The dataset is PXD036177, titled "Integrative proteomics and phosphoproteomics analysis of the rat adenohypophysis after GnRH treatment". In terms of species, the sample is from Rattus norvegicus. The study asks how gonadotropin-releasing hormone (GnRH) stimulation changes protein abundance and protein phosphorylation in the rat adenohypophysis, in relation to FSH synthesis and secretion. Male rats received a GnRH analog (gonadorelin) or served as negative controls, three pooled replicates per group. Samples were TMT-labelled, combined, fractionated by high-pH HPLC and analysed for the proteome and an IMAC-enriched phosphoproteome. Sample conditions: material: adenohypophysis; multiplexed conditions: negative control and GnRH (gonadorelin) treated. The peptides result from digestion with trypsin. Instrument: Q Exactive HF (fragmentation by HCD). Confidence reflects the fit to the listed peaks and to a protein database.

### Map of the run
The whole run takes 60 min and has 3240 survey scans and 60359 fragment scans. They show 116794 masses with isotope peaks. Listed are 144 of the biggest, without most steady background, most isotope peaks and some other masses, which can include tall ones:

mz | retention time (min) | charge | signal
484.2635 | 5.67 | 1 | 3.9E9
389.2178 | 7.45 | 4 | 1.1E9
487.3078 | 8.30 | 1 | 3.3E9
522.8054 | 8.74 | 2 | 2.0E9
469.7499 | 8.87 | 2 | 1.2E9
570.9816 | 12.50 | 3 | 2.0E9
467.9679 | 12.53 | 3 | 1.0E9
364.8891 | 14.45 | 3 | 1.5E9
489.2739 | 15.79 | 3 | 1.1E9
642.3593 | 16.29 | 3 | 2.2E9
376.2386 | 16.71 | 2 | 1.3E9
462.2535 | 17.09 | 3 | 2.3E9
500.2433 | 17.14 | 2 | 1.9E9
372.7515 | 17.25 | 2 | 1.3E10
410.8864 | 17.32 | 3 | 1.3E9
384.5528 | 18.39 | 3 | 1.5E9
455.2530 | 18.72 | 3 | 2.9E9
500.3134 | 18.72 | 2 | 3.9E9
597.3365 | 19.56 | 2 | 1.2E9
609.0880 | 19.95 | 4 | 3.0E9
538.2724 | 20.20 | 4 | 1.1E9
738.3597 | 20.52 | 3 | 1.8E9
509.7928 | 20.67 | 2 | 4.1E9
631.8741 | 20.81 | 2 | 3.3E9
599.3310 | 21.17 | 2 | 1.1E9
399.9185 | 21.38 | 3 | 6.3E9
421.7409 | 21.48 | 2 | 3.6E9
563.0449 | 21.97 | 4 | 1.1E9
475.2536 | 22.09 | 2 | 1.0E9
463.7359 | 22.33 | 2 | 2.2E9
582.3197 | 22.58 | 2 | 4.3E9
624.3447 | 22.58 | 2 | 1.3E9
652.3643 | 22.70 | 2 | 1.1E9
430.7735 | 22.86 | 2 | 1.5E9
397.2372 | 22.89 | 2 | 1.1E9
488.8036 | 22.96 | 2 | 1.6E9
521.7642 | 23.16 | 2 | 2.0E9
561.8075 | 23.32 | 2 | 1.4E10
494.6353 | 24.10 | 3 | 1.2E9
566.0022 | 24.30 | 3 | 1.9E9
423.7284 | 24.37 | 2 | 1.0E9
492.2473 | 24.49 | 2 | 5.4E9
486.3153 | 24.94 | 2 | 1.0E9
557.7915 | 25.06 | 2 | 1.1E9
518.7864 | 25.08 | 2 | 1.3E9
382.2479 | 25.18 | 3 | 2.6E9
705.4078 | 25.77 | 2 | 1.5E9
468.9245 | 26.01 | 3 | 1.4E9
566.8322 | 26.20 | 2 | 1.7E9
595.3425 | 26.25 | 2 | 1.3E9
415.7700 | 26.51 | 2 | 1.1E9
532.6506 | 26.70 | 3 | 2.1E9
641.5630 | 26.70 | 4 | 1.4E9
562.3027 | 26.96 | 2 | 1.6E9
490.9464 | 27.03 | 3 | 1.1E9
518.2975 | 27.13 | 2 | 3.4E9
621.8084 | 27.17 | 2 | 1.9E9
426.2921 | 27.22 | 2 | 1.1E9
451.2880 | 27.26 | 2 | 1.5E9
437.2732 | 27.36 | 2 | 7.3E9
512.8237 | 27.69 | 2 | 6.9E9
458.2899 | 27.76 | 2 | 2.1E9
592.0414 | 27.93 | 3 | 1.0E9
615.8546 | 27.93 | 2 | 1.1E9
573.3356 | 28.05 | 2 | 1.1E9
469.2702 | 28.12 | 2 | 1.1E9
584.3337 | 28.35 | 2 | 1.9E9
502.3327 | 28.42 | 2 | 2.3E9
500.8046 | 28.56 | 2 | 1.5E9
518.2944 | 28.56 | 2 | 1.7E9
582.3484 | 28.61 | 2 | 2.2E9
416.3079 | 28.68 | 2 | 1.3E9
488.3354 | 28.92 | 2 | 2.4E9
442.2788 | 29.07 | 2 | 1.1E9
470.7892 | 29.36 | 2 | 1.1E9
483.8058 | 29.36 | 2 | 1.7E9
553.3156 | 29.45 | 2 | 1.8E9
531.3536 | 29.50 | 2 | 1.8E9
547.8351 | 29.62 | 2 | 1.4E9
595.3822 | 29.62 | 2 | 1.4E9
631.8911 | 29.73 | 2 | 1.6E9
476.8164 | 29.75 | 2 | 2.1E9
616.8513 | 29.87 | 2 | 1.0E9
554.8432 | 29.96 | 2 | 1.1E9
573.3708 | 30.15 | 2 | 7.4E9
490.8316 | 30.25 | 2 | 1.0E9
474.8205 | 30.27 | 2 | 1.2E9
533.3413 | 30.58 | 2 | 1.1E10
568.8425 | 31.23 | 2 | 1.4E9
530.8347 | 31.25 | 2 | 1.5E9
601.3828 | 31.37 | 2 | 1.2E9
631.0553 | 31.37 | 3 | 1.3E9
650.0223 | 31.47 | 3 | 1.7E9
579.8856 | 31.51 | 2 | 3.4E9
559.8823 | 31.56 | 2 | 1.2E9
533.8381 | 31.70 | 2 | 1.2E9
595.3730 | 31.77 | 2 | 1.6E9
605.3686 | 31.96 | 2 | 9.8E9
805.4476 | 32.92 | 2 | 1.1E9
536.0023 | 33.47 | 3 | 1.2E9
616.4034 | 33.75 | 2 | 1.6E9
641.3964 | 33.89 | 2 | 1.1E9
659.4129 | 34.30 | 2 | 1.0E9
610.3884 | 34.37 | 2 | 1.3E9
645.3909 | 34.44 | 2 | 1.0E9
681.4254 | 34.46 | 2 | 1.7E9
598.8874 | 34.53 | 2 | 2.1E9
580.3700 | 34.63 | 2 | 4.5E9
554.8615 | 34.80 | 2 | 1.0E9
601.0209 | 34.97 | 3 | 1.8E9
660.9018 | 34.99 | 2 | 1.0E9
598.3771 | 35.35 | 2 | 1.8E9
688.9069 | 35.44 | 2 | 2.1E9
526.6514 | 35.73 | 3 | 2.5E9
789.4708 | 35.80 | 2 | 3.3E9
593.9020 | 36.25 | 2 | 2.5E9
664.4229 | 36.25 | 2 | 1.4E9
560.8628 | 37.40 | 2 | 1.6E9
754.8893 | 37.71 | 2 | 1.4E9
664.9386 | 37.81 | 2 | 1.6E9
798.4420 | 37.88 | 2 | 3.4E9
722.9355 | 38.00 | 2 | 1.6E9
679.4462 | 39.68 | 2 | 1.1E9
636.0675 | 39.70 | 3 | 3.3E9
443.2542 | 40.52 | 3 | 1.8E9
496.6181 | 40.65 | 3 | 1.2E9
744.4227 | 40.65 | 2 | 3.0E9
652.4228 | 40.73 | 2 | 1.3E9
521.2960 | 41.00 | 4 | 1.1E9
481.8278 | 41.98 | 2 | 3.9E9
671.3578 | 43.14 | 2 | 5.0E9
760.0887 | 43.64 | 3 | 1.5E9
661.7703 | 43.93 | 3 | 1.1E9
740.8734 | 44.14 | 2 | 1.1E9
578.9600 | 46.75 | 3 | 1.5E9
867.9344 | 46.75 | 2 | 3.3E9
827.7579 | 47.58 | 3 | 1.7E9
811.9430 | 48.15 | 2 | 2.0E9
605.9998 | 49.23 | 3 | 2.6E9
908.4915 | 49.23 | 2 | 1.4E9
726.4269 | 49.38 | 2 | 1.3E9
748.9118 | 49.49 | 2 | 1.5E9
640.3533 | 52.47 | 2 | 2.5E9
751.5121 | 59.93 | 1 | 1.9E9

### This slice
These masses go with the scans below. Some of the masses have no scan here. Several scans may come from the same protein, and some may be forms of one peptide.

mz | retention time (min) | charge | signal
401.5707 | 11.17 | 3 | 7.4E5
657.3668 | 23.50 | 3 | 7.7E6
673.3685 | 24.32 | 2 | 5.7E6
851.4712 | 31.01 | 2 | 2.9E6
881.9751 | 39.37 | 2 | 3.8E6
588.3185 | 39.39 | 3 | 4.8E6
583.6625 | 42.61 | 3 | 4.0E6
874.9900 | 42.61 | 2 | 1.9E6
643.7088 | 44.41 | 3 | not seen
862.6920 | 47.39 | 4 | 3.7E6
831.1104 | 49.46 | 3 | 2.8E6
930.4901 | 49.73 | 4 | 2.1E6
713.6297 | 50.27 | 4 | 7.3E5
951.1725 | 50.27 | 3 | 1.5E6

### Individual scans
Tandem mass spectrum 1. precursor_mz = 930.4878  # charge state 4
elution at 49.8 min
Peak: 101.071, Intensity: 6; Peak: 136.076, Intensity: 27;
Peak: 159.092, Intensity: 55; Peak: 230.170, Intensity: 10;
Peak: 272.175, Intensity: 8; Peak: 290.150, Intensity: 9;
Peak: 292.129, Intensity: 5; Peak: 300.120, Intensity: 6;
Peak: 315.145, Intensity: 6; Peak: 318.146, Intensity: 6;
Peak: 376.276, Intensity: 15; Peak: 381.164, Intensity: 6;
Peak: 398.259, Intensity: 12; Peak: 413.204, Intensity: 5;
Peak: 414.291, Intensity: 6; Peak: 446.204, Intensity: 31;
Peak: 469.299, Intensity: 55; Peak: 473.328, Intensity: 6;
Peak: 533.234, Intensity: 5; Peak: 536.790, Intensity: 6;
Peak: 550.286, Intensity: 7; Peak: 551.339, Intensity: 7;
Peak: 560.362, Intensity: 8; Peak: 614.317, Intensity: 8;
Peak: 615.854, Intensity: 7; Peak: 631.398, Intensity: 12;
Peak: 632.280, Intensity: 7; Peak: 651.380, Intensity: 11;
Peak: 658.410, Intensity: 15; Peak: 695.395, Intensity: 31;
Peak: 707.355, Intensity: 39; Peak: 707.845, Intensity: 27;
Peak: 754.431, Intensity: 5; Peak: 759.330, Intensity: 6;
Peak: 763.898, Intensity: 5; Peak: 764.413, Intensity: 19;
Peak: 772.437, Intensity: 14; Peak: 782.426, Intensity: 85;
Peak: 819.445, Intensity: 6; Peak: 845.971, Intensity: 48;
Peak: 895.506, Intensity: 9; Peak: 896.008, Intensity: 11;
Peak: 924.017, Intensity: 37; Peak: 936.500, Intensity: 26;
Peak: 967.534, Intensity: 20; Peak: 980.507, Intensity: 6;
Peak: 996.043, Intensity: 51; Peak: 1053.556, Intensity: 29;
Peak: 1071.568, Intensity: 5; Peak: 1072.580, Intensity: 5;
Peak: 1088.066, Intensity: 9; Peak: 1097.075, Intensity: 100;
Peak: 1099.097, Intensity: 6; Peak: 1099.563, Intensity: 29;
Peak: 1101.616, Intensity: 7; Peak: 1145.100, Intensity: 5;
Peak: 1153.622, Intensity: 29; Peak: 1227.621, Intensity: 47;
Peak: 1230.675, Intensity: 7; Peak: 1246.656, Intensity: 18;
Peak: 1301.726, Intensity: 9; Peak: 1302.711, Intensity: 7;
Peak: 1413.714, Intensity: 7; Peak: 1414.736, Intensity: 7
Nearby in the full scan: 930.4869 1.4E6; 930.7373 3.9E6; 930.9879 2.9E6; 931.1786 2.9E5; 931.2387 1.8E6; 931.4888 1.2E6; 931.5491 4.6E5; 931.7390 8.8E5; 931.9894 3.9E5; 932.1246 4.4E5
Fragment ions:
| m/z | ion |
|---|---|
| 376.276 | y1 +K(+229.16) |
| 631.398 | y4 +PGT |
| 551.339 | y9^2+ |
| 615.854 | y10^2+ +E |
| 651.380 | y11^2+ +A |
| 772.437 | y13^2+ +EI |
| 845.971 | y14^2+ +F |
| 895.506 | y15^2+ +V |
| 924.017 | y16^2+ +G |
| 967.534 | y17^2+ +S |
| 996.043 | y18^2+ +G |
| 1053.556 | y19^2+ +D |
| 1097.075 | y20^2+ +S |
| 1153.622 | y21^2+ +L |
| 1246.656 | y22^2+ +W |
| 398.259 | b2 +(+229.16)-PA |
| 469.299 | b3 +A |
| 695.395 | b5 +PE |
| 782.426 | b6 +S |
| 936.500 | b8 +PG |
| 1099.563 | b9 +Y |
| 1227.621 | b10 +Q |
| 1413.714 | b11 +W |
| 1088.066 | y20-18^2+ |
| 1145.100 | y21-17^2+ |
| 764.413 | b6-18 |
| 754.431 | a6 |
| 1071.568 | a9 |
| 292.129 | int YQ |
| 315.145 | int QW |
| 318.146 | int PGY |
| 446.204 | int PGYQ |
| 632.280 | int PGYQW |
| 101.071 | immonium Q |
| 136.076 | immonium Y |
| 159.092 | immonium W |
| 230.170 | cleaved tag |
| 896.008 | y15^2+ isotope |
| 1072.580 | a9 isotope |
Peptide matches:
  (+229.16)-PAAPESPGYQWLSDGSGVFEIAEASGVRPGTK(+229.16) - 99%

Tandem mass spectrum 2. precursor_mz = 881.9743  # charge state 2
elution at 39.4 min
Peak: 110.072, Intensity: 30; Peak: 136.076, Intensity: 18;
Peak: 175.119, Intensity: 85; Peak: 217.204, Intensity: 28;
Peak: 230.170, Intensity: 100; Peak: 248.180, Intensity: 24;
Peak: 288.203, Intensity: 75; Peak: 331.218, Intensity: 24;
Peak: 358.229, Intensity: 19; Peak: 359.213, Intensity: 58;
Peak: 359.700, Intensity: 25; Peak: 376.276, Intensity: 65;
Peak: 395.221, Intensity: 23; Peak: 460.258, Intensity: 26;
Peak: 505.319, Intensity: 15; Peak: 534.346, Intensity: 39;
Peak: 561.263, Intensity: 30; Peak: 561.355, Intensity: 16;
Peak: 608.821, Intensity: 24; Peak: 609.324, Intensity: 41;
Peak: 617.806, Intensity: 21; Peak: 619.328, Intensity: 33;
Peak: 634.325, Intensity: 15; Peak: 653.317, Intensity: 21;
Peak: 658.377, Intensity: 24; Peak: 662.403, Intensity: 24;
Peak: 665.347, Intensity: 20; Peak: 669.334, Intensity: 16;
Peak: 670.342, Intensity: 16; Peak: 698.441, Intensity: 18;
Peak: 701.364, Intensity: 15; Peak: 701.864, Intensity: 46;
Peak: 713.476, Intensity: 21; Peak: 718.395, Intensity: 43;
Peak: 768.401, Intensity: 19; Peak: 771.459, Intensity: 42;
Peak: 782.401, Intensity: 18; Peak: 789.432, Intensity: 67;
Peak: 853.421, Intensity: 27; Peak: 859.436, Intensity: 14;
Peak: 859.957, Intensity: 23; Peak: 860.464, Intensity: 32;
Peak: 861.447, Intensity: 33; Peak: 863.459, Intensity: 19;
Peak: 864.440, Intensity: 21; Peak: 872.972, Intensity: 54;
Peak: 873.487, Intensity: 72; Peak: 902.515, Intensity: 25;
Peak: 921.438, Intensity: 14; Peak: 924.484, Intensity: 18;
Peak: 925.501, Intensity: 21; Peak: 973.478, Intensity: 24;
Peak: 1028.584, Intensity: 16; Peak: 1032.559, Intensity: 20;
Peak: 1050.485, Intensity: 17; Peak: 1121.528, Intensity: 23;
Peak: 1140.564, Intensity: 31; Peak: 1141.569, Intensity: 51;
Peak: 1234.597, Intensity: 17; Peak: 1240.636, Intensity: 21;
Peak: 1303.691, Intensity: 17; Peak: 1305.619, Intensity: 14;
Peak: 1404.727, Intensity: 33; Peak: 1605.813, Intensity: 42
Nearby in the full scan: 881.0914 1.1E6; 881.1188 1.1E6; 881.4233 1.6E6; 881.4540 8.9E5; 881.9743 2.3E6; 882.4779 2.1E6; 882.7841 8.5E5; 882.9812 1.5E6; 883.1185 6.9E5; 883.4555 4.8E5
Fragment ions:
| m/z | ion |
|---|---|
| 175.119 | y1 +R |
| 713.476 | y7 |
| 1028.584 | y10 +GEE |
| 608.821 | y12^2+ +ST |
| 1303.691 | y13 +S |
| 1404.727 | y14 +T |
| 359.213 | b1 +(+229.16)-E |
| 460.258 | b2 +T |
| 634.325 | b4 +SS |
| 921.438 | b7 +TGE |
| 1050.485 | b8 +E |
| 1121.528 | b9 +A |
| 1234.597 | b10 +L |
| 1305.619 | b11 +A |
| 331.218 | a1 |
| 872.972 | precursor-18^2+ |
| 230.170 | cleaved tag |
Peptide matches:
  (+229.16)-ETSSTGEEALALAVR - 99%

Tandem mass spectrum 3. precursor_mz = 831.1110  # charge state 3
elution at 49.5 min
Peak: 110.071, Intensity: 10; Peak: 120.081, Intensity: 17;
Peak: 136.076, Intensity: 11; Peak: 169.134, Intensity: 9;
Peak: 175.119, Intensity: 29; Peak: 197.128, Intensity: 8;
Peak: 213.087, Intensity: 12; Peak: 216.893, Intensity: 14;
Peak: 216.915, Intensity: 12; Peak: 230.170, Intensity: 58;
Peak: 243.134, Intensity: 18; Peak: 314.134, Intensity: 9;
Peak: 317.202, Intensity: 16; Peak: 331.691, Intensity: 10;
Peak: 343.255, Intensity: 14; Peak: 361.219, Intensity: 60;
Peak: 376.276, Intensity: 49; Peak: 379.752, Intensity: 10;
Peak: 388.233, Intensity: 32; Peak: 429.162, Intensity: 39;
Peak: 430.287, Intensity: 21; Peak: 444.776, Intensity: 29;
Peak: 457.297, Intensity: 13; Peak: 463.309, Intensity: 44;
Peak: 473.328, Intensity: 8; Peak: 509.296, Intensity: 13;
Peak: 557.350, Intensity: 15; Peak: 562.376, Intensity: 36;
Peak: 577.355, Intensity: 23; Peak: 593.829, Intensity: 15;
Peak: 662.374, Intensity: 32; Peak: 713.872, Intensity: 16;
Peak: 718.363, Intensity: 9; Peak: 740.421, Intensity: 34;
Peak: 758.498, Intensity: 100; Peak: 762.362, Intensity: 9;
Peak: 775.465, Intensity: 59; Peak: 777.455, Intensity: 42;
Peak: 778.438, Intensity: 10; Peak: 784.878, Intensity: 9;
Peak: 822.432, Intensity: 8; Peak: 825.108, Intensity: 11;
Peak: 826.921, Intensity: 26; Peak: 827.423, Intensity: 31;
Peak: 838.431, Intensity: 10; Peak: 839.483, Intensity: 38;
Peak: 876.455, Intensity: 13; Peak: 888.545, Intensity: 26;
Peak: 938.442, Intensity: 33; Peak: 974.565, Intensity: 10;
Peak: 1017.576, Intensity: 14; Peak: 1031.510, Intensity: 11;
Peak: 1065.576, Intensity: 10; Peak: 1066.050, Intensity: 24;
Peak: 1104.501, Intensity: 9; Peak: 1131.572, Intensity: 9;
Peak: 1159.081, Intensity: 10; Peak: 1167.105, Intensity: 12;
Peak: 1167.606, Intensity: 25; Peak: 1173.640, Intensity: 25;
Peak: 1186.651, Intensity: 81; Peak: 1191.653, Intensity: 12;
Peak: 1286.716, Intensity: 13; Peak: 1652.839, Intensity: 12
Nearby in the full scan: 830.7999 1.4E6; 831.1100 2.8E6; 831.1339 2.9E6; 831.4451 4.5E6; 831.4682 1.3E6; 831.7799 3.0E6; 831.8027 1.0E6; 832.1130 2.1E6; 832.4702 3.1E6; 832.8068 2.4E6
Fragment ions:
| m/z | ion |
|---|---|
| 175.119 | y1 +R |
| 361.219 | y3 +VS |
| 938.442 | y8 |
| 713.872 | y10^2+ +MK(+229.16) |
| 1652.839 | y12 +PE |
| 826.921 | y12^2+ |
| 876.455 | y13^2+ +V |
| 1031.510 | y15^2+ +FY |
| 317.202 | b1 +(+229.16)-S |
| 430.287 | b2 +I |
| 577.355 | b3 +F |
| 740.421 | b4 +Y |
| 839.483 | b5 +V |
| 1065.576 | b7 +PE |
| 1066.050 | b14^2+ |
| 825.108 | precursor-18^3+ |
| 120.081 | immonium F |
| 136.076 | immonium Y |
| 230.170 | cleaved tag |
| 827.423 | y12^2+ isotope |
Peptide matches:
  (+229.16)-SIFYVPEMK(+229.16)PSMFDVSR - 99%

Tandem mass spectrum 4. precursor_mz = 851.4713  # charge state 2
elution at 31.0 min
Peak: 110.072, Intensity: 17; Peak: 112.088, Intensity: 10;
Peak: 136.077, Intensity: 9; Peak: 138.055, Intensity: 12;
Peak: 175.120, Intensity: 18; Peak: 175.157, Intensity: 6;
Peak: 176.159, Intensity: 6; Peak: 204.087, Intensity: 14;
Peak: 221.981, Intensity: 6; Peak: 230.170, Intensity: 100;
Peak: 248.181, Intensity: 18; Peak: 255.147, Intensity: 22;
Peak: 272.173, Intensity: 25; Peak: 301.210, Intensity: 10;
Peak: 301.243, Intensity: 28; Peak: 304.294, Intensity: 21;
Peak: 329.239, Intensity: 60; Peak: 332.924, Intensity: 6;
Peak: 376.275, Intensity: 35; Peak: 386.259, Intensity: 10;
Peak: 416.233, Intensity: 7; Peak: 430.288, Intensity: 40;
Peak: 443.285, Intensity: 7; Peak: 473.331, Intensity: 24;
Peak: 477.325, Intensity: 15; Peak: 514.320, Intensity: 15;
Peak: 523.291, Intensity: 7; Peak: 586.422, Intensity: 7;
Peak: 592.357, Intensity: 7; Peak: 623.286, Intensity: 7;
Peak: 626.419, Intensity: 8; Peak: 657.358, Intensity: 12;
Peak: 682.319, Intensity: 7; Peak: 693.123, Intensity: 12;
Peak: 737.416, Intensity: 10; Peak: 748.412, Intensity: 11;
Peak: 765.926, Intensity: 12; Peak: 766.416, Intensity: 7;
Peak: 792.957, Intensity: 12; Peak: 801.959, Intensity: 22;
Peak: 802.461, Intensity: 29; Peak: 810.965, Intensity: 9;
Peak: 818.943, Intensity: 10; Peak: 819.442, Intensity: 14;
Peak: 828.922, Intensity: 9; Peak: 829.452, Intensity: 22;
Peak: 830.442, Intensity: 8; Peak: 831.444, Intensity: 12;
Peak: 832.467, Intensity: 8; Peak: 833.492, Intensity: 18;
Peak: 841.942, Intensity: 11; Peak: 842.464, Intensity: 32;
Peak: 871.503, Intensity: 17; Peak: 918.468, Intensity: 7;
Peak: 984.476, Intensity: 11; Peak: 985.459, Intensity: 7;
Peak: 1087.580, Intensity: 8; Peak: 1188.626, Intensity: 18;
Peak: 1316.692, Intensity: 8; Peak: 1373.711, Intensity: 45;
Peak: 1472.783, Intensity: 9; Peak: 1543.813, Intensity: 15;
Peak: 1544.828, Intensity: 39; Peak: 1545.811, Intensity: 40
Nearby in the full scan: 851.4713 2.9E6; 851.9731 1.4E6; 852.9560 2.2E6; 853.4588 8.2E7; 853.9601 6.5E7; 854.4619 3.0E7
Fragment ions:
| m/z | ion |
|---|---|
| 175.120 | y1 +R |
| 272.173 | y2 +P |
| 871.503 | y8 |
| 1087.580 | y10 +SE |
| 1188.626 | y11 +T |
| 1316.692 | y13 +GA |
| 1373.711 | y14 +G |
| 329.239 | b1 +(+229.16)-V |
| 386.259 | b2 +G |
| 443.285 | b3 +G |
| 514.320 | b4 +A |
| 831.444 | b7 +TSE |
| 918.468 | b8 +S |
| 255.147 | y2-17 |
| 301.243 | a1 |
| 842.464 | precursor-18^2+ |
| 112.088 | immonium R-17 |
| 230.170 | cleaved tag |
Peptide matches:
  (+229.16)-VGGATSESLAQTVPR - 99%

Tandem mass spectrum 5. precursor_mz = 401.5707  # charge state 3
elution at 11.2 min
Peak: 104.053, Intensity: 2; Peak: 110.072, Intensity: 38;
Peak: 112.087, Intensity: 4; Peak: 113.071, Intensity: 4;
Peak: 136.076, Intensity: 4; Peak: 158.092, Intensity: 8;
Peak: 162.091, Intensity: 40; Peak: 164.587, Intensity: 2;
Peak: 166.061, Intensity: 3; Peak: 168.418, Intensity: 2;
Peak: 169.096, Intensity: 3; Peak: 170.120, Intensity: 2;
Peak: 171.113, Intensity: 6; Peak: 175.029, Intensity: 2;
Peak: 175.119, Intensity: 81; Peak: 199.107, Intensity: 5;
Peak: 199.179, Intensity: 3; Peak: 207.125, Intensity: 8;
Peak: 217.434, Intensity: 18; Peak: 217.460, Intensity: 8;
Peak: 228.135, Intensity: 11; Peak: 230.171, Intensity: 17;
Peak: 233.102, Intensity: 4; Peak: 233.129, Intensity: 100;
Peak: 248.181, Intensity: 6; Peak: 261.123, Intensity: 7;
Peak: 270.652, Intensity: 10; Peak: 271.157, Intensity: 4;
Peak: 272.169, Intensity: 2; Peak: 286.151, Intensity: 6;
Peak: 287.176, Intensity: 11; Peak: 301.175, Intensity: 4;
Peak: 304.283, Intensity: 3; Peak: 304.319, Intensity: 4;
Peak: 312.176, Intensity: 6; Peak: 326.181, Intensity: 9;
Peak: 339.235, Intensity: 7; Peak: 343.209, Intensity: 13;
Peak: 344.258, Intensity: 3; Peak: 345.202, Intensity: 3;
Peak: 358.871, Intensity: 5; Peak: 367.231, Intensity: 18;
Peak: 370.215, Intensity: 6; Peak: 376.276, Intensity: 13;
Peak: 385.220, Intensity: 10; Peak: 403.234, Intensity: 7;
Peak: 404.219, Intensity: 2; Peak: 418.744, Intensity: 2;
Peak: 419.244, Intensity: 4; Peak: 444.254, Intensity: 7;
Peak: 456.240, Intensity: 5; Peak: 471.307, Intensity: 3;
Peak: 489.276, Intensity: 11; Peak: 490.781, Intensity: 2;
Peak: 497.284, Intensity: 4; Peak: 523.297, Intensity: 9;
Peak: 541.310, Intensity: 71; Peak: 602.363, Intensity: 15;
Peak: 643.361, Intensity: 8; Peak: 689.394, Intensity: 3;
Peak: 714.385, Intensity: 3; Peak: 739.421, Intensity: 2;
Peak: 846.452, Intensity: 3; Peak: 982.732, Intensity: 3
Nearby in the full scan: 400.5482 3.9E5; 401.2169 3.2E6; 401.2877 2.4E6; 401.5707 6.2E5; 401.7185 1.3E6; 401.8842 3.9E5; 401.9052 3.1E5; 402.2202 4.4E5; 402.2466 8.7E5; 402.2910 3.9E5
Fragment ions:
| m/z | ion |
|---|---|
| 175.119 | y1 +R |
| 489.276 | y4 +SNL |
| 602.363 | y5 +L |
| 739.421 | y6 +H |
| 370.215 | y6^2+ |
| 418.744 | y7^2+ +P |
| 367.231 | b1 +(+229.16)-H |
| 301.175 | b3^2+ +PH |
| 158.092 | y1-17 |
| 385.220 | y3-17 |
| 339.235 | a1 |
| 110.072 | immonium H |
| 112.087 | immonium R-17 |
| 230.171 | cleaved tag |
Peptide matches:
  (+229.16)-HPHLSNLR - 98%

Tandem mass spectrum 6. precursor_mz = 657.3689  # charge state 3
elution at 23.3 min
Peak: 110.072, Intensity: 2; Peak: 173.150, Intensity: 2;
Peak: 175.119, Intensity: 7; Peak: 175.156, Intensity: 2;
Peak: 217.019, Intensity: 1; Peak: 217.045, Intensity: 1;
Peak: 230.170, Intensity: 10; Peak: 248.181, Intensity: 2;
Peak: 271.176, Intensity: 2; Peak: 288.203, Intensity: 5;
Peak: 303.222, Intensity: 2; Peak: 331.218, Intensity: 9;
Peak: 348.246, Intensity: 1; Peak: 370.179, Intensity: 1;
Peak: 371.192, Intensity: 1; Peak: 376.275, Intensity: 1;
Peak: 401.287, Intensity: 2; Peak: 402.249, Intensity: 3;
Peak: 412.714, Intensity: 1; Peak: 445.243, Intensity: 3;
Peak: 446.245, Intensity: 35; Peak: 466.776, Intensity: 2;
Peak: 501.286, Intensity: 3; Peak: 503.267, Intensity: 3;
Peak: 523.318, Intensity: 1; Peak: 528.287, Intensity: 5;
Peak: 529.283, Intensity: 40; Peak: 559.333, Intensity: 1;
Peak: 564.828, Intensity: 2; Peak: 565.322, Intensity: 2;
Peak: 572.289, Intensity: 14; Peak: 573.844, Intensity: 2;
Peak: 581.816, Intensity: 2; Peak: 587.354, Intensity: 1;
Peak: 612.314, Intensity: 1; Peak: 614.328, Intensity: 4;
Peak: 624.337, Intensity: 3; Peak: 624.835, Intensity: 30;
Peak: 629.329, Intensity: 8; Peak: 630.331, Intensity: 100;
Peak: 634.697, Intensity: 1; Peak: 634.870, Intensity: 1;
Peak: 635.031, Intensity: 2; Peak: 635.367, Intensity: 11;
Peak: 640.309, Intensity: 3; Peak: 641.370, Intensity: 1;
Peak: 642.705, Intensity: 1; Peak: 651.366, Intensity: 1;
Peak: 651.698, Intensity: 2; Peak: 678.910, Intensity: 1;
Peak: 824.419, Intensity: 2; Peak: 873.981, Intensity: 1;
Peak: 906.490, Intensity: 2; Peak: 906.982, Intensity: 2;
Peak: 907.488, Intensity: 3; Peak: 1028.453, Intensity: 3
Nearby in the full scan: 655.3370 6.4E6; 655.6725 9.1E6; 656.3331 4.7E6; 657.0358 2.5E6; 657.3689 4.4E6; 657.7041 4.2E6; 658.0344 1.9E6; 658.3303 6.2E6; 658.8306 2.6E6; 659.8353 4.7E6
Fragment ions:
| m/z | ion |
|---|---|
| 175.119 | y1 +R |
| 824.419 | y7 |
| 412.714 | y7^2+ |
| 331.218 | b1 +(+229.16)-T |
| 466.776 | b4^2+ +K(+229.16)DE |
| 523.318 | b5^2+ +L |
| 573.844 | b6^2+ +T |
| 678.910 | b8^2+ +PL |
| 303.222 | a1 |
| 651.366 | precursor-18^3+ |
| 651.698 | precursor-17^3+ |
| 110.072 | immonium H |
| 230.170 | cleaved tag |
Peptide matches:
  (+229.16)-TK(+229.16)DELTPLHC(+57.02)AAR - 90%

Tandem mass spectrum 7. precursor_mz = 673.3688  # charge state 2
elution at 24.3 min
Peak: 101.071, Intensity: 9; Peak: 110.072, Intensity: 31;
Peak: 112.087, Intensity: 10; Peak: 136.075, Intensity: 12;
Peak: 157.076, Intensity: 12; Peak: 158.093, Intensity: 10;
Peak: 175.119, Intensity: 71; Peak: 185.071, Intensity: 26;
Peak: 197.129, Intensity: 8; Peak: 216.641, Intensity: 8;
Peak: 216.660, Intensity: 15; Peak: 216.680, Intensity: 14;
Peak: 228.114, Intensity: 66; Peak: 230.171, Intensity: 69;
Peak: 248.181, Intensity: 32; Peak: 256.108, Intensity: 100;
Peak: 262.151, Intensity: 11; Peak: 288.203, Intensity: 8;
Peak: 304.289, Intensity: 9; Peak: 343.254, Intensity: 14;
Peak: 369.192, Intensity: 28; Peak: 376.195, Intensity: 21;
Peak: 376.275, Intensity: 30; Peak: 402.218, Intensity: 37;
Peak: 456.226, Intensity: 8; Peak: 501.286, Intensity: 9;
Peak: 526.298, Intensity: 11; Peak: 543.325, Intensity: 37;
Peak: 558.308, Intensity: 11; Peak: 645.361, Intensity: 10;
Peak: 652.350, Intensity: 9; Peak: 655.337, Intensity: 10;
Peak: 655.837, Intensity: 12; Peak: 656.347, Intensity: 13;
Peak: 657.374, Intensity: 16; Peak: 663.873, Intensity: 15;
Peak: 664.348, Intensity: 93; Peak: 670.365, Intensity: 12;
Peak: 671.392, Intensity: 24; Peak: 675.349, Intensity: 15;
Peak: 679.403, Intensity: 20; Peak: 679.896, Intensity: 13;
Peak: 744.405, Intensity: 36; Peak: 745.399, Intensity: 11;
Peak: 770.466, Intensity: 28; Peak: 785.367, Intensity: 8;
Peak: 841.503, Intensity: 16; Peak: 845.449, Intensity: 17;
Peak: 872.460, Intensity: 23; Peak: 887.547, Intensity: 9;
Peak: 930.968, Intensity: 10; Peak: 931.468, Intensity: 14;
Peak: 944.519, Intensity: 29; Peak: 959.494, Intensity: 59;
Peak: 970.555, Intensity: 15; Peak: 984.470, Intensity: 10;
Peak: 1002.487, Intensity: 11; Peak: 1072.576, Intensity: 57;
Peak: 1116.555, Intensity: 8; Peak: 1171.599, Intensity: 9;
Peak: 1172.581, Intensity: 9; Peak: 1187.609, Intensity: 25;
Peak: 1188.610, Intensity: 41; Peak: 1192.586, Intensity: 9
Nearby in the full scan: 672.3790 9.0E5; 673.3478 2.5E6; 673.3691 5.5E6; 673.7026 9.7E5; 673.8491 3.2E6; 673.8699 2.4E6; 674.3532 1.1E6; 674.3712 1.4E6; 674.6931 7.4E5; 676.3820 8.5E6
Fragment ions:
| m/z | ion |
|---|---|
| 175.119 | y1 +R |
| 262.151 | y2 +S |
| 376.195 | y3 +N |
| 675.349 | y6 +VAE |
| 845.449 | y8 +GL |
| 944.519 | y9 +V |
| 402.218 | b2 +(+229.16)-GD |
| 501.286 | b3 +V |
| 558.308 | b4 +G |
| 671.392 | b5 +L |
| 770.466 | b6 +V |
| 841.503 | b7 +A |
| 970.555 | b8 +E |
| 1171.599 | b10 +NS |
| 158.093 | y1-17 |
| 112.087 | immonium R-17 |
| 230.171 | cleaved tag |
Peptide matches:
  (+229.16)-GDVGLVAENSR - 99%

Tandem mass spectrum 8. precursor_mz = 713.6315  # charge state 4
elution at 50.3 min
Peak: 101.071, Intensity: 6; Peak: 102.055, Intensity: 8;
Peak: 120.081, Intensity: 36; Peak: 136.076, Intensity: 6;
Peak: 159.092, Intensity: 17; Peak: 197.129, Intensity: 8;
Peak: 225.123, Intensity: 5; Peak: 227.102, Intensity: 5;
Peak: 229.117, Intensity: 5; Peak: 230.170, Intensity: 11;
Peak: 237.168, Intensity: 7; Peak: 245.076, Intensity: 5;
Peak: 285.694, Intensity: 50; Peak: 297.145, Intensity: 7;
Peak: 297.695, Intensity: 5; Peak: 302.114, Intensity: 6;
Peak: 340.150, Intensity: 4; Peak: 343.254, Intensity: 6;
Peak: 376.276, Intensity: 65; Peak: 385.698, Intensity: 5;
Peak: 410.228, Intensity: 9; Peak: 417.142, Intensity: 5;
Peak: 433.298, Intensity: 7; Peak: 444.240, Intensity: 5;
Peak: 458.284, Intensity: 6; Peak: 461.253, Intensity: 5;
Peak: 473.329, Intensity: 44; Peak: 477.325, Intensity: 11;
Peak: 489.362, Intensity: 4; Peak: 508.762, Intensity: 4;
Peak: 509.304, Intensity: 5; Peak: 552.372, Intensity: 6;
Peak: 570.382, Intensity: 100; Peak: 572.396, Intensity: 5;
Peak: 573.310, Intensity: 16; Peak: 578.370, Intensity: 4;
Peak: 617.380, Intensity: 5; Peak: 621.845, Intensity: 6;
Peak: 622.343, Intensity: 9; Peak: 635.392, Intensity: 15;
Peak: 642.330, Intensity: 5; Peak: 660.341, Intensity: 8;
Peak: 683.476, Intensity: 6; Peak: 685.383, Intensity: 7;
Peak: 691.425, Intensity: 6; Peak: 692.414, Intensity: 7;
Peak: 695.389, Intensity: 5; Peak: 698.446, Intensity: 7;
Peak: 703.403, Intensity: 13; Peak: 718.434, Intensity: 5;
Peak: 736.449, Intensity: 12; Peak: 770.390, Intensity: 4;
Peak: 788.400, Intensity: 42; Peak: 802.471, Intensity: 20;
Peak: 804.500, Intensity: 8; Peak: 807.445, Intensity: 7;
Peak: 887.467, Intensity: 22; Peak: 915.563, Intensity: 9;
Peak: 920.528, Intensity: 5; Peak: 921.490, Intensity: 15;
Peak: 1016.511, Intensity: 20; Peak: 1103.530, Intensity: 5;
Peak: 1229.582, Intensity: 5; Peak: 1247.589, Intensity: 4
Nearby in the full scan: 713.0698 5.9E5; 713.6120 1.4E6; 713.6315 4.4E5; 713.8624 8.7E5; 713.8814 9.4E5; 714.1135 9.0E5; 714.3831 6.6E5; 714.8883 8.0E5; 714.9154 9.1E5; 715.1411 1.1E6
Fragment ions:
| m/z | ion |
|---|---|
| 376.276 | y1 +K(+229.16) |
| 477.325 | y2 +T |
| 578.370 | y3 +T |
| 635.392 | y4 +G |
| 736.449 | y5 +T |
| 343.254 | b1 +(+229.16)-L |
| 703.403 | b4 +LC(+57.02)S |
| 802.471 | b5 +V |
| 915.563 | b6 +I |
| 617.380 | y4-18 |
| 718.434 | y5-18 |
| 1016.511 | y17-18^2+ |
| 685.383 | b4-18 |
| 101.071 | immonium Q |
| 102.055 | immonium E |
| 159.092 | immonium W |
| 230.170 | cleaved tag |
Peptide matches:
  (+229.16)-LLC(+57.02)SVIGGTDQAQWEDITGTTK(+229.16) - 90%

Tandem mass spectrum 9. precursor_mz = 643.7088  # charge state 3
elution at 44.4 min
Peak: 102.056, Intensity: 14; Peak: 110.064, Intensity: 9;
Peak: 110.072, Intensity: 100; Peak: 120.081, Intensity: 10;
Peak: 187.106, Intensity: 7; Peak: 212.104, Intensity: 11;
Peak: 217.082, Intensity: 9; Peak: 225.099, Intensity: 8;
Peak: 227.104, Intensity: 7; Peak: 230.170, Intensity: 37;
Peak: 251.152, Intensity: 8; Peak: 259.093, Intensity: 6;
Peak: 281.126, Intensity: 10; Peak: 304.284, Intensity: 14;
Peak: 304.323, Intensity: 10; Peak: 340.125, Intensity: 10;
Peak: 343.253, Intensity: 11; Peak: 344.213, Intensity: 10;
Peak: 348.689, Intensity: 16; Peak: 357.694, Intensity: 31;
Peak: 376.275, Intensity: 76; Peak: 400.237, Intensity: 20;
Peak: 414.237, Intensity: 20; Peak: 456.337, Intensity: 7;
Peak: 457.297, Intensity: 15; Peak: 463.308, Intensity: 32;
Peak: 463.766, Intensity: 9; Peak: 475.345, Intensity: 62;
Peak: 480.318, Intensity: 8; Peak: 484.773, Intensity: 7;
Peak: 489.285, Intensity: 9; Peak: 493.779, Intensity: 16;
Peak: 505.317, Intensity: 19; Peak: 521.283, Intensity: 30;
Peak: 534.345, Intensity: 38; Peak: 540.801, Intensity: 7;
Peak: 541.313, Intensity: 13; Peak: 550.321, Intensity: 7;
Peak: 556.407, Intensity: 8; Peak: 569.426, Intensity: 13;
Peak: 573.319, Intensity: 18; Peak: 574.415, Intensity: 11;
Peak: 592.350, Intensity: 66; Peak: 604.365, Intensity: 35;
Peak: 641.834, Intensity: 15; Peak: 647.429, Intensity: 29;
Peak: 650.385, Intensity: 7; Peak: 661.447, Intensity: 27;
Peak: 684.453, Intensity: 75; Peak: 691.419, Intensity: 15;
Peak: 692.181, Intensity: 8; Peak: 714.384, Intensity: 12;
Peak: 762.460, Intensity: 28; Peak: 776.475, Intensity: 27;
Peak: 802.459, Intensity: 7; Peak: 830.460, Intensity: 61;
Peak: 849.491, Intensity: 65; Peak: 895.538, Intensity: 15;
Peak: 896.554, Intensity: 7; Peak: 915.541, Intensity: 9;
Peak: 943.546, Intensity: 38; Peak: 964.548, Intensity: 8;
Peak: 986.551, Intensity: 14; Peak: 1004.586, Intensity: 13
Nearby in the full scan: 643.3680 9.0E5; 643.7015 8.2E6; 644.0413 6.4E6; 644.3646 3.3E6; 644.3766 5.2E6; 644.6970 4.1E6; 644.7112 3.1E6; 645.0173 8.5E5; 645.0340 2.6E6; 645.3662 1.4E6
Fragment ions:
| m/z | ion |
|---|---|
| 376.275 | y1 +K(+229.16) |
| 463.308 | y2 +S |
| 534.345 | y3 +A |
| 647.429 | y4 +L |
| 762.460 | y5 +D |
| 849.491 | y6 +S |
| 986.551 | y7 +H |
| 493.779 | y7^2+ |
| 550.321 | y8^2+ +I |
| 344.213 | b1 +(+229.16)-N |
| 457.297 | b2 +I |
| 604.365 | b3 +F |
| 830.460 | b5 +PE |
| 943.546 | b6 +I |
| 540.801 | b7^2+ +H |
| 641.834 | b9^2+ +SD |
| 484.773 | y7-18^2+ |
| 541.313 | y8-18^2+ |
| 225.099 | int HS |
| 227.104 | int PE |
| 251.152 | int IH |
| 340.125 | int HSD |
| 102.056 | immonium E |
| 110.072 | immonium H |
| 120.081 | immonium F |
| 230.170 | cleaved tag |
Peptide matches:
  (+229.16)-NIFPEIHSDLASK(+229.16) - 90%

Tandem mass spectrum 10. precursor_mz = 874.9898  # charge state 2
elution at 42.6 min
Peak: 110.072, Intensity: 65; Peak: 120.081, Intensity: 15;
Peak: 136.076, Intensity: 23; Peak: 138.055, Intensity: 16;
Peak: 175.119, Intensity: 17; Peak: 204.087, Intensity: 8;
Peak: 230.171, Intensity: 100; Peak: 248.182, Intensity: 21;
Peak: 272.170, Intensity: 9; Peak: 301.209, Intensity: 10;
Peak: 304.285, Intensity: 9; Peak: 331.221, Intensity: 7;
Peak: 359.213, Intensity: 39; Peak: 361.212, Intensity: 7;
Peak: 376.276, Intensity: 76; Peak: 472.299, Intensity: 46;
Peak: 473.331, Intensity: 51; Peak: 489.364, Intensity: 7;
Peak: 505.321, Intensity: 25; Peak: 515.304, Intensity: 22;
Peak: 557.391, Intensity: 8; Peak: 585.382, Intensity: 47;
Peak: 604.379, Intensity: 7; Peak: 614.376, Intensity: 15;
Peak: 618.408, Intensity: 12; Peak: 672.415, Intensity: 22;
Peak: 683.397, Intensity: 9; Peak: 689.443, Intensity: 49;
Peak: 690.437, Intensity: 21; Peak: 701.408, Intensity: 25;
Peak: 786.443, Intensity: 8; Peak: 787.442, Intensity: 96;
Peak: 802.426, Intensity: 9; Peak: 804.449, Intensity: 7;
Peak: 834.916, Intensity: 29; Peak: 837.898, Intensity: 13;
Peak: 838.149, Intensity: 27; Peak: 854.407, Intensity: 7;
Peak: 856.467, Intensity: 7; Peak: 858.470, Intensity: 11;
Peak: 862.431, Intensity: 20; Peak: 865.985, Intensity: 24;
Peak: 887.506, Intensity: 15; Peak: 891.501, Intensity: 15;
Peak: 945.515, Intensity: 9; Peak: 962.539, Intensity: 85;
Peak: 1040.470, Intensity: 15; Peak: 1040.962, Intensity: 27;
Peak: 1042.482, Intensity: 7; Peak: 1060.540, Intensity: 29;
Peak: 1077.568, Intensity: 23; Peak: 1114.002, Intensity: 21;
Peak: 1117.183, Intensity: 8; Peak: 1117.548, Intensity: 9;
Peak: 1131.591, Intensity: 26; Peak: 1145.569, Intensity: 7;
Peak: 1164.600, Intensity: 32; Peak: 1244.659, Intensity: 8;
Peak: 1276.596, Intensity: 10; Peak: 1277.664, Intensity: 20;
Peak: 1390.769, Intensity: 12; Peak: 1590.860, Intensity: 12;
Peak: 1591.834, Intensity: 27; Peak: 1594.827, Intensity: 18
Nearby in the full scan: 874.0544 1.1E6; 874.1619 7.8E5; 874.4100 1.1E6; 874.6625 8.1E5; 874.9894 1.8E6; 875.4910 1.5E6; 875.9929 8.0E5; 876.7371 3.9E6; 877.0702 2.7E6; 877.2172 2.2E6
Fragment ions:
| m/z | ion |
|---|---|
| 376.276 | y1 +K(+229.16) |
| 505.321 | y2 +E |
| 618.408 | y3 +L |
| 689.443 | y4 +A |
| 891.501 | y6 +SD |
| 962.539 | y7 +A |
| 1077.568 | y8 +N(+0.98) |
| 1164.600 | y9 +S |
| 1390.769 | y11 +LI |
| 359.213 | b1 +(+229.16)-E |
| 472.299 | b2 +L |
| 585.382 | b3 +I |
| 672.415 | b4 +S |
| 787.442 | b5 +N(+0.98) |
| 945.515 | b7 +AS |
| 1060.540 | b8 +D |
| 1244.659 | b10 +AL |
| 331.221 | a1 |
| 557.391 | a3 |
| 865.985 | precursor-18^2+ |
| 230.171 | cleaved tag |
Peptide matches:
  (+229.16)-ELISN(+0.98)ASDALEK(+229.16) - 99%

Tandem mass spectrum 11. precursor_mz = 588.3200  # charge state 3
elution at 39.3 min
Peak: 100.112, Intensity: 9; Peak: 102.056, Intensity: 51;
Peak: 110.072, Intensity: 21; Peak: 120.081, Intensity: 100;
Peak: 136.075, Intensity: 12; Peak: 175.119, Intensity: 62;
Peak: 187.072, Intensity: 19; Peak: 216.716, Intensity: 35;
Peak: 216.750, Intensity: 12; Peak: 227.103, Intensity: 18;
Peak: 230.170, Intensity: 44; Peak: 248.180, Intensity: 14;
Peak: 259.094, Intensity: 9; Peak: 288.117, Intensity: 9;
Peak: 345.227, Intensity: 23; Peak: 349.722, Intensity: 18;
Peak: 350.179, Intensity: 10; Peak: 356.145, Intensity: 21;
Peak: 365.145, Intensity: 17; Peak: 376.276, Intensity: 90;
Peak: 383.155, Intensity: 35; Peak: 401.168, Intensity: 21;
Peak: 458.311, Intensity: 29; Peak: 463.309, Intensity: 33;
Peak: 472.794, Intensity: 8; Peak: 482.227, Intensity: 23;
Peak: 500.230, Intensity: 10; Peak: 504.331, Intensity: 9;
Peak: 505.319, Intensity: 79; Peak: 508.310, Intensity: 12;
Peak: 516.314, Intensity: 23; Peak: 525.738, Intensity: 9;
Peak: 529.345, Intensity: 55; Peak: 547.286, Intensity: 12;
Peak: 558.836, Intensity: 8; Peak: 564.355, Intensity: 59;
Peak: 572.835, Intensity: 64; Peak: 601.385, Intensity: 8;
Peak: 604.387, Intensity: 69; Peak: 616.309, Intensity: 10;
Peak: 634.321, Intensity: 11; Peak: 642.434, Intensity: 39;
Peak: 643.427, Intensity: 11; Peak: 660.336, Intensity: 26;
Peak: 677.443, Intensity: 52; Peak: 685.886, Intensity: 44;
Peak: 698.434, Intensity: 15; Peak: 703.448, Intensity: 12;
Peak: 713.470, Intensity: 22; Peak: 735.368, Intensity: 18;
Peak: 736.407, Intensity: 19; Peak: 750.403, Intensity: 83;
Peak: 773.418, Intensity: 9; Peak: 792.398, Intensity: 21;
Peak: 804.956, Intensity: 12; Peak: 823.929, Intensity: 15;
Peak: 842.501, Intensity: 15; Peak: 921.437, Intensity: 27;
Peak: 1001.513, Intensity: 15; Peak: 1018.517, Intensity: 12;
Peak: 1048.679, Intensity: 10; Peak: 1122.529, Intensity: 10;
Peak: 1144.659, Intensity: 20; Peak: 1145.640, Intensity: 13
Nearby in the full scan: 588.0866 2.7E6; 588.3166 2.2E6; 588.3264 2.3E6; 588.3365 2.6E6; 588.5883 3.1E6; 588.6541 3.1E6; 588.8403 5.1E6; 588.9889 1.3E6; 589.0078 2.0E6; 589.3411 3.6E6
The same neutral mass as scan 2, at another charge and at about the same time. Recurring here: that scan's b4, b7, y1 and y7.
Fragment ions:
| m/z | ion |
|---|---|
| 175.119 | y1 +R |
| 345.227 | y3 +AV |
| 458.311 | y4 +L |
| 529.345 | y5 +A |
| 642.434 | y6 +L |
| 713.470 | y7 +A |
| 842.501 | y8 +E |
| 547.286 | b3 +(+229.16)-ETS |
| 634.321 | b4 +S |
| 735.368 | b5 +T |
| 792.398 | b6 +G |
| 921.437 | b7 +E |
| 616.309 | b4-18 |
| 288.117 | int TGE |
| 102.056 | immonium E |
| 230.170 | cleaved tag |
Peptide matches:
  (+229.16)-ETSSTGEEALALAVR - 99%

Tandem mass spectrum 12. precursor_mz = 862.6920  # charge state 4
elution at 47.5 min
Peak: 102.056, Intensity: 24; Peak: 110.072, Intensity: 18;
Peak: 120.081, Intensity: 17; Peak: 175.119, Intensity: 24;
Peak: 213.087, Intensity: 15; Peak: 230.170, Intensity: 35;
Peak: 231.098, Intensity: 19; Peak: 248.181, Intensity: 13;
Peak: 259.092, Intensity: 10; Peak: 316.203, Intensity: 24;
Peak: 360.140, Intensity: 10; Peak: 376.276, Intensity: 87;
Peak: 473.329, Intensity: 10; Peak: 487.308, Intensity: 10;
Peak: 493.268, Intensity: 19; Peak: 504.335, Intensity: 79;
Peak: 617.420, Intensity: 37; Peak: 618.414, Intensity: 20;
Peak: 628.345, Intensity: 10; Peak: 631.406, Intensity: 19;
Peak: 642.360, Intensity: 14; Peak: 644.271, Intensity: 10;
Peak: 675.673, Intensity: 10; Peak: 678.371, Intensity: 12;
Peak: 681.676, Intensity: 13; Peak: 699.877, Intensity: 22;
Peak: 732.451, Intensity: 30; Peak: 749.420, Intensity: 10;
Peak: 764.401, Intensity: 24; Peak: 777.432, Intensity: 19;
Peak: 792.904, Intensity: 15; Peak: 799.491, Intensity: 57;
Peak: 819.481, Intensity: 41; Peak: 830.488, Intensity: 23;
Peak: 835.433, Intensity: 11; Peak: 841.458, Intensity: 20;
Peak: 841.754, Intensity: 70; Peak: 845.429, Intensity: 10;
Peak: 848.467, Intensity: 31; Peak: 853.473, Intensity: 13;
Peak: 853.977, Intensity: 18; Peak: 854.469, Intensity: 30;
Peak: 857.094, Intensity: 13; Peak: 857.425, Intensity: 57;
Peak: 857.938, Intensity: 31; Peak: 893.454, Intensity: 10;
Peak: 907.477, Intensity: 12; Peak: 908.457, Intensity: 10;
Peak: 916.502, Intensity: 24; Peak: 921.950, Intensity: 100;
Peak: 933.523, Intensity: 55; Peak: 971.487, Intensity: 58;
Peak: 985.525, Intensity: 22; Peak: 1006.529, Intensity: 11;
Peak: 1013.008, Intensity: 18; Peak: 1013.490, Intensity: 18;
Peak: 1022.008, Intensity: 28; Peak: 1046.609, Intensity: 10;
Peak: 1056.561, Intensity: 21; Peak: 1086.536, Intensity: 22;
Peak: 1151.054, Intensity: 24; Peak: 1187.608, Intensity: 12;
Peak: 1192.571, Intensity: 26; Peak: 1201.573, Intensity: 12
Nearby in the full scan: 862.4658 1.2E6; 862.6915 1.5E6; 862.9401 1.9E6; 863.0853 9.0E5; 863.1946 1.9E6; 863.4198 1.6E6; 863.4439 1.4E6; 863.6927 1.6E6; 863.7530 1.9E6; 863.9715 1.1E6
Fragment ions:
| m/z | ion |
|---|---|
| 376.276 | y1 +K(+229.16) |
| 504.335 | y2 +Q |
| 617.420 | y3 +I |
| 732.451 | y4 +D |
| 819.481 | y5 +S |
| 933.523 | y6 +N |
| 1046.609 | y7 +L |
| 642.360 | b9^2+ |
| 699.877 | b10^2+ +D |
| 764.401 | b11^2+ +E |
| 792.904 | b12^2+ +G |
| 857.425 | b13^2+ +E |
| 921.950 | b14^2+ +E |
| 971.487 | b15^2+ +V |
| 1022.008 | b16^2+ +T |
| 1086.536 | b17^2+ +E |
| 1151.054 | b18^2+ +E |
| 1201.573 | b19^2+ +T |
| 487.308 | y2-17 |
| 916.502 | y6-17 |
| 1013.008 | b16-18^2+ |
| 1013.490 | b16-17^2+ |
| 1192.571 | b19-18^2+ |
| 213.087 | int TE-18 |
| 231.098 | int TE |
| 259.092 | int EE |
| 360.140 | int TEE |
| 102.056 | immonium E |
| 120.081 | immonium F |
| 230.170 | cleaved tag |
Peptide matches:
  (+229.16)-SPQRPFPMIDEGEEVTEETLNSDIQK(+229.16) - 98%
Looks chimeric with: (+229.16)-TVYGGGC(+57.02)SEM(+15.99)LMAHAVTMLASR (3+), giving y1 175.119, y7 777.432, y8 848.467, y9 985.525, y10 1056.561, y11 1187.608

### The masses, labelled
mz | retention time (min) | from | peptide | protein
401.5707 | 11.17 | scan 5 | (+229.16)-HPHLSNLR | Ddx24
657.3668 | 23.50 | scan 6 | (+229.16)-TK(+229.16)DELTPLHC(+57.02)AAR | Ank1
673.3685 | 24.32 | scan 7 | (+229.16)-GDVGLVAENSR | Lig1
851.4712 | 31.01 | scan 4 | (+229.16)-VGGATSESLAQTVPR | Ddx24
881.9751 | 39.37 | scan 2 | (+229.16)-ETSSTGEEALALAVR | Nol6
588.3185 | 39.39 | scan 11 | (+229.16)-ETSSTGEEALALAVR | Nol6
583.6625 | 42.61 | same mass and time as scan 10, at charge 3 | (+229.16)-ELISN(+0.98)ASDALEK(+229.16) | Trap1
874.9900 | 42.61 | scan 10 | (+229.16)-ELISN(+0.98)ASDALEK(+229.16) | Trap1
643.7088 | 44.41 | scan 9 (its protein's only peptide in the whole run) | (+229.16)-NIFPEIHSDLASK(+229.16) | Arhgap17 (rests on one peptide)
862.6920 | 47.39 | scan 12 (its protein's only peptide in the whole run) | (+229.16)-SPQRPFPMIDEGEEVTEETLNSDIQK(+229.16) | Swi5 (rests on one peptide)
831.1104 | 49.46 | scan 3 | (+229.16)-SIFYVPEMK(+229.16)PSMFDVSR | Trap1
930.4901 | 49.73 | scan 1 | (+229.16)-PAAPESPGYQWLSDGSGVFEIAEASGVRPGTK(+229.16) | Trap1
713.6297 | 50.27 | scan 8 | (+229.16)-LLC(+57.02)SVIGGTDQAQWEDITGTTK(+229.16) | Ank1
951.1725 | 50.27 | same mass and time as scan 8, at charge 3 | (+229.16)-LLC(+57.02)SVIGGTDQAQWEDITGTTK(+229.16) | Ank1

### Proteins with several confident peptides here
- Scans 1, 3 and 10: 3 peptides of Heat shock protein 75 kDa, mitochondrial (Trap1, Q5XHZ0). These scans cover residues 117-128, 223-254 and 343-359 of its 706 residues.
- Scans 4 and 5: 2 peptides of ATP-dependent RNA helicase (Ddx24, A0A8I6AFW4). These scans cover residues 168-182 and 479-486 of its 880 residues.
- Scans 6 and 8: 2 peptides of Ankyrin 1 (Ank1, A0A8I5ZJ94). These scans cover residues 302-314 and 1213-1234 of its 1908 residues.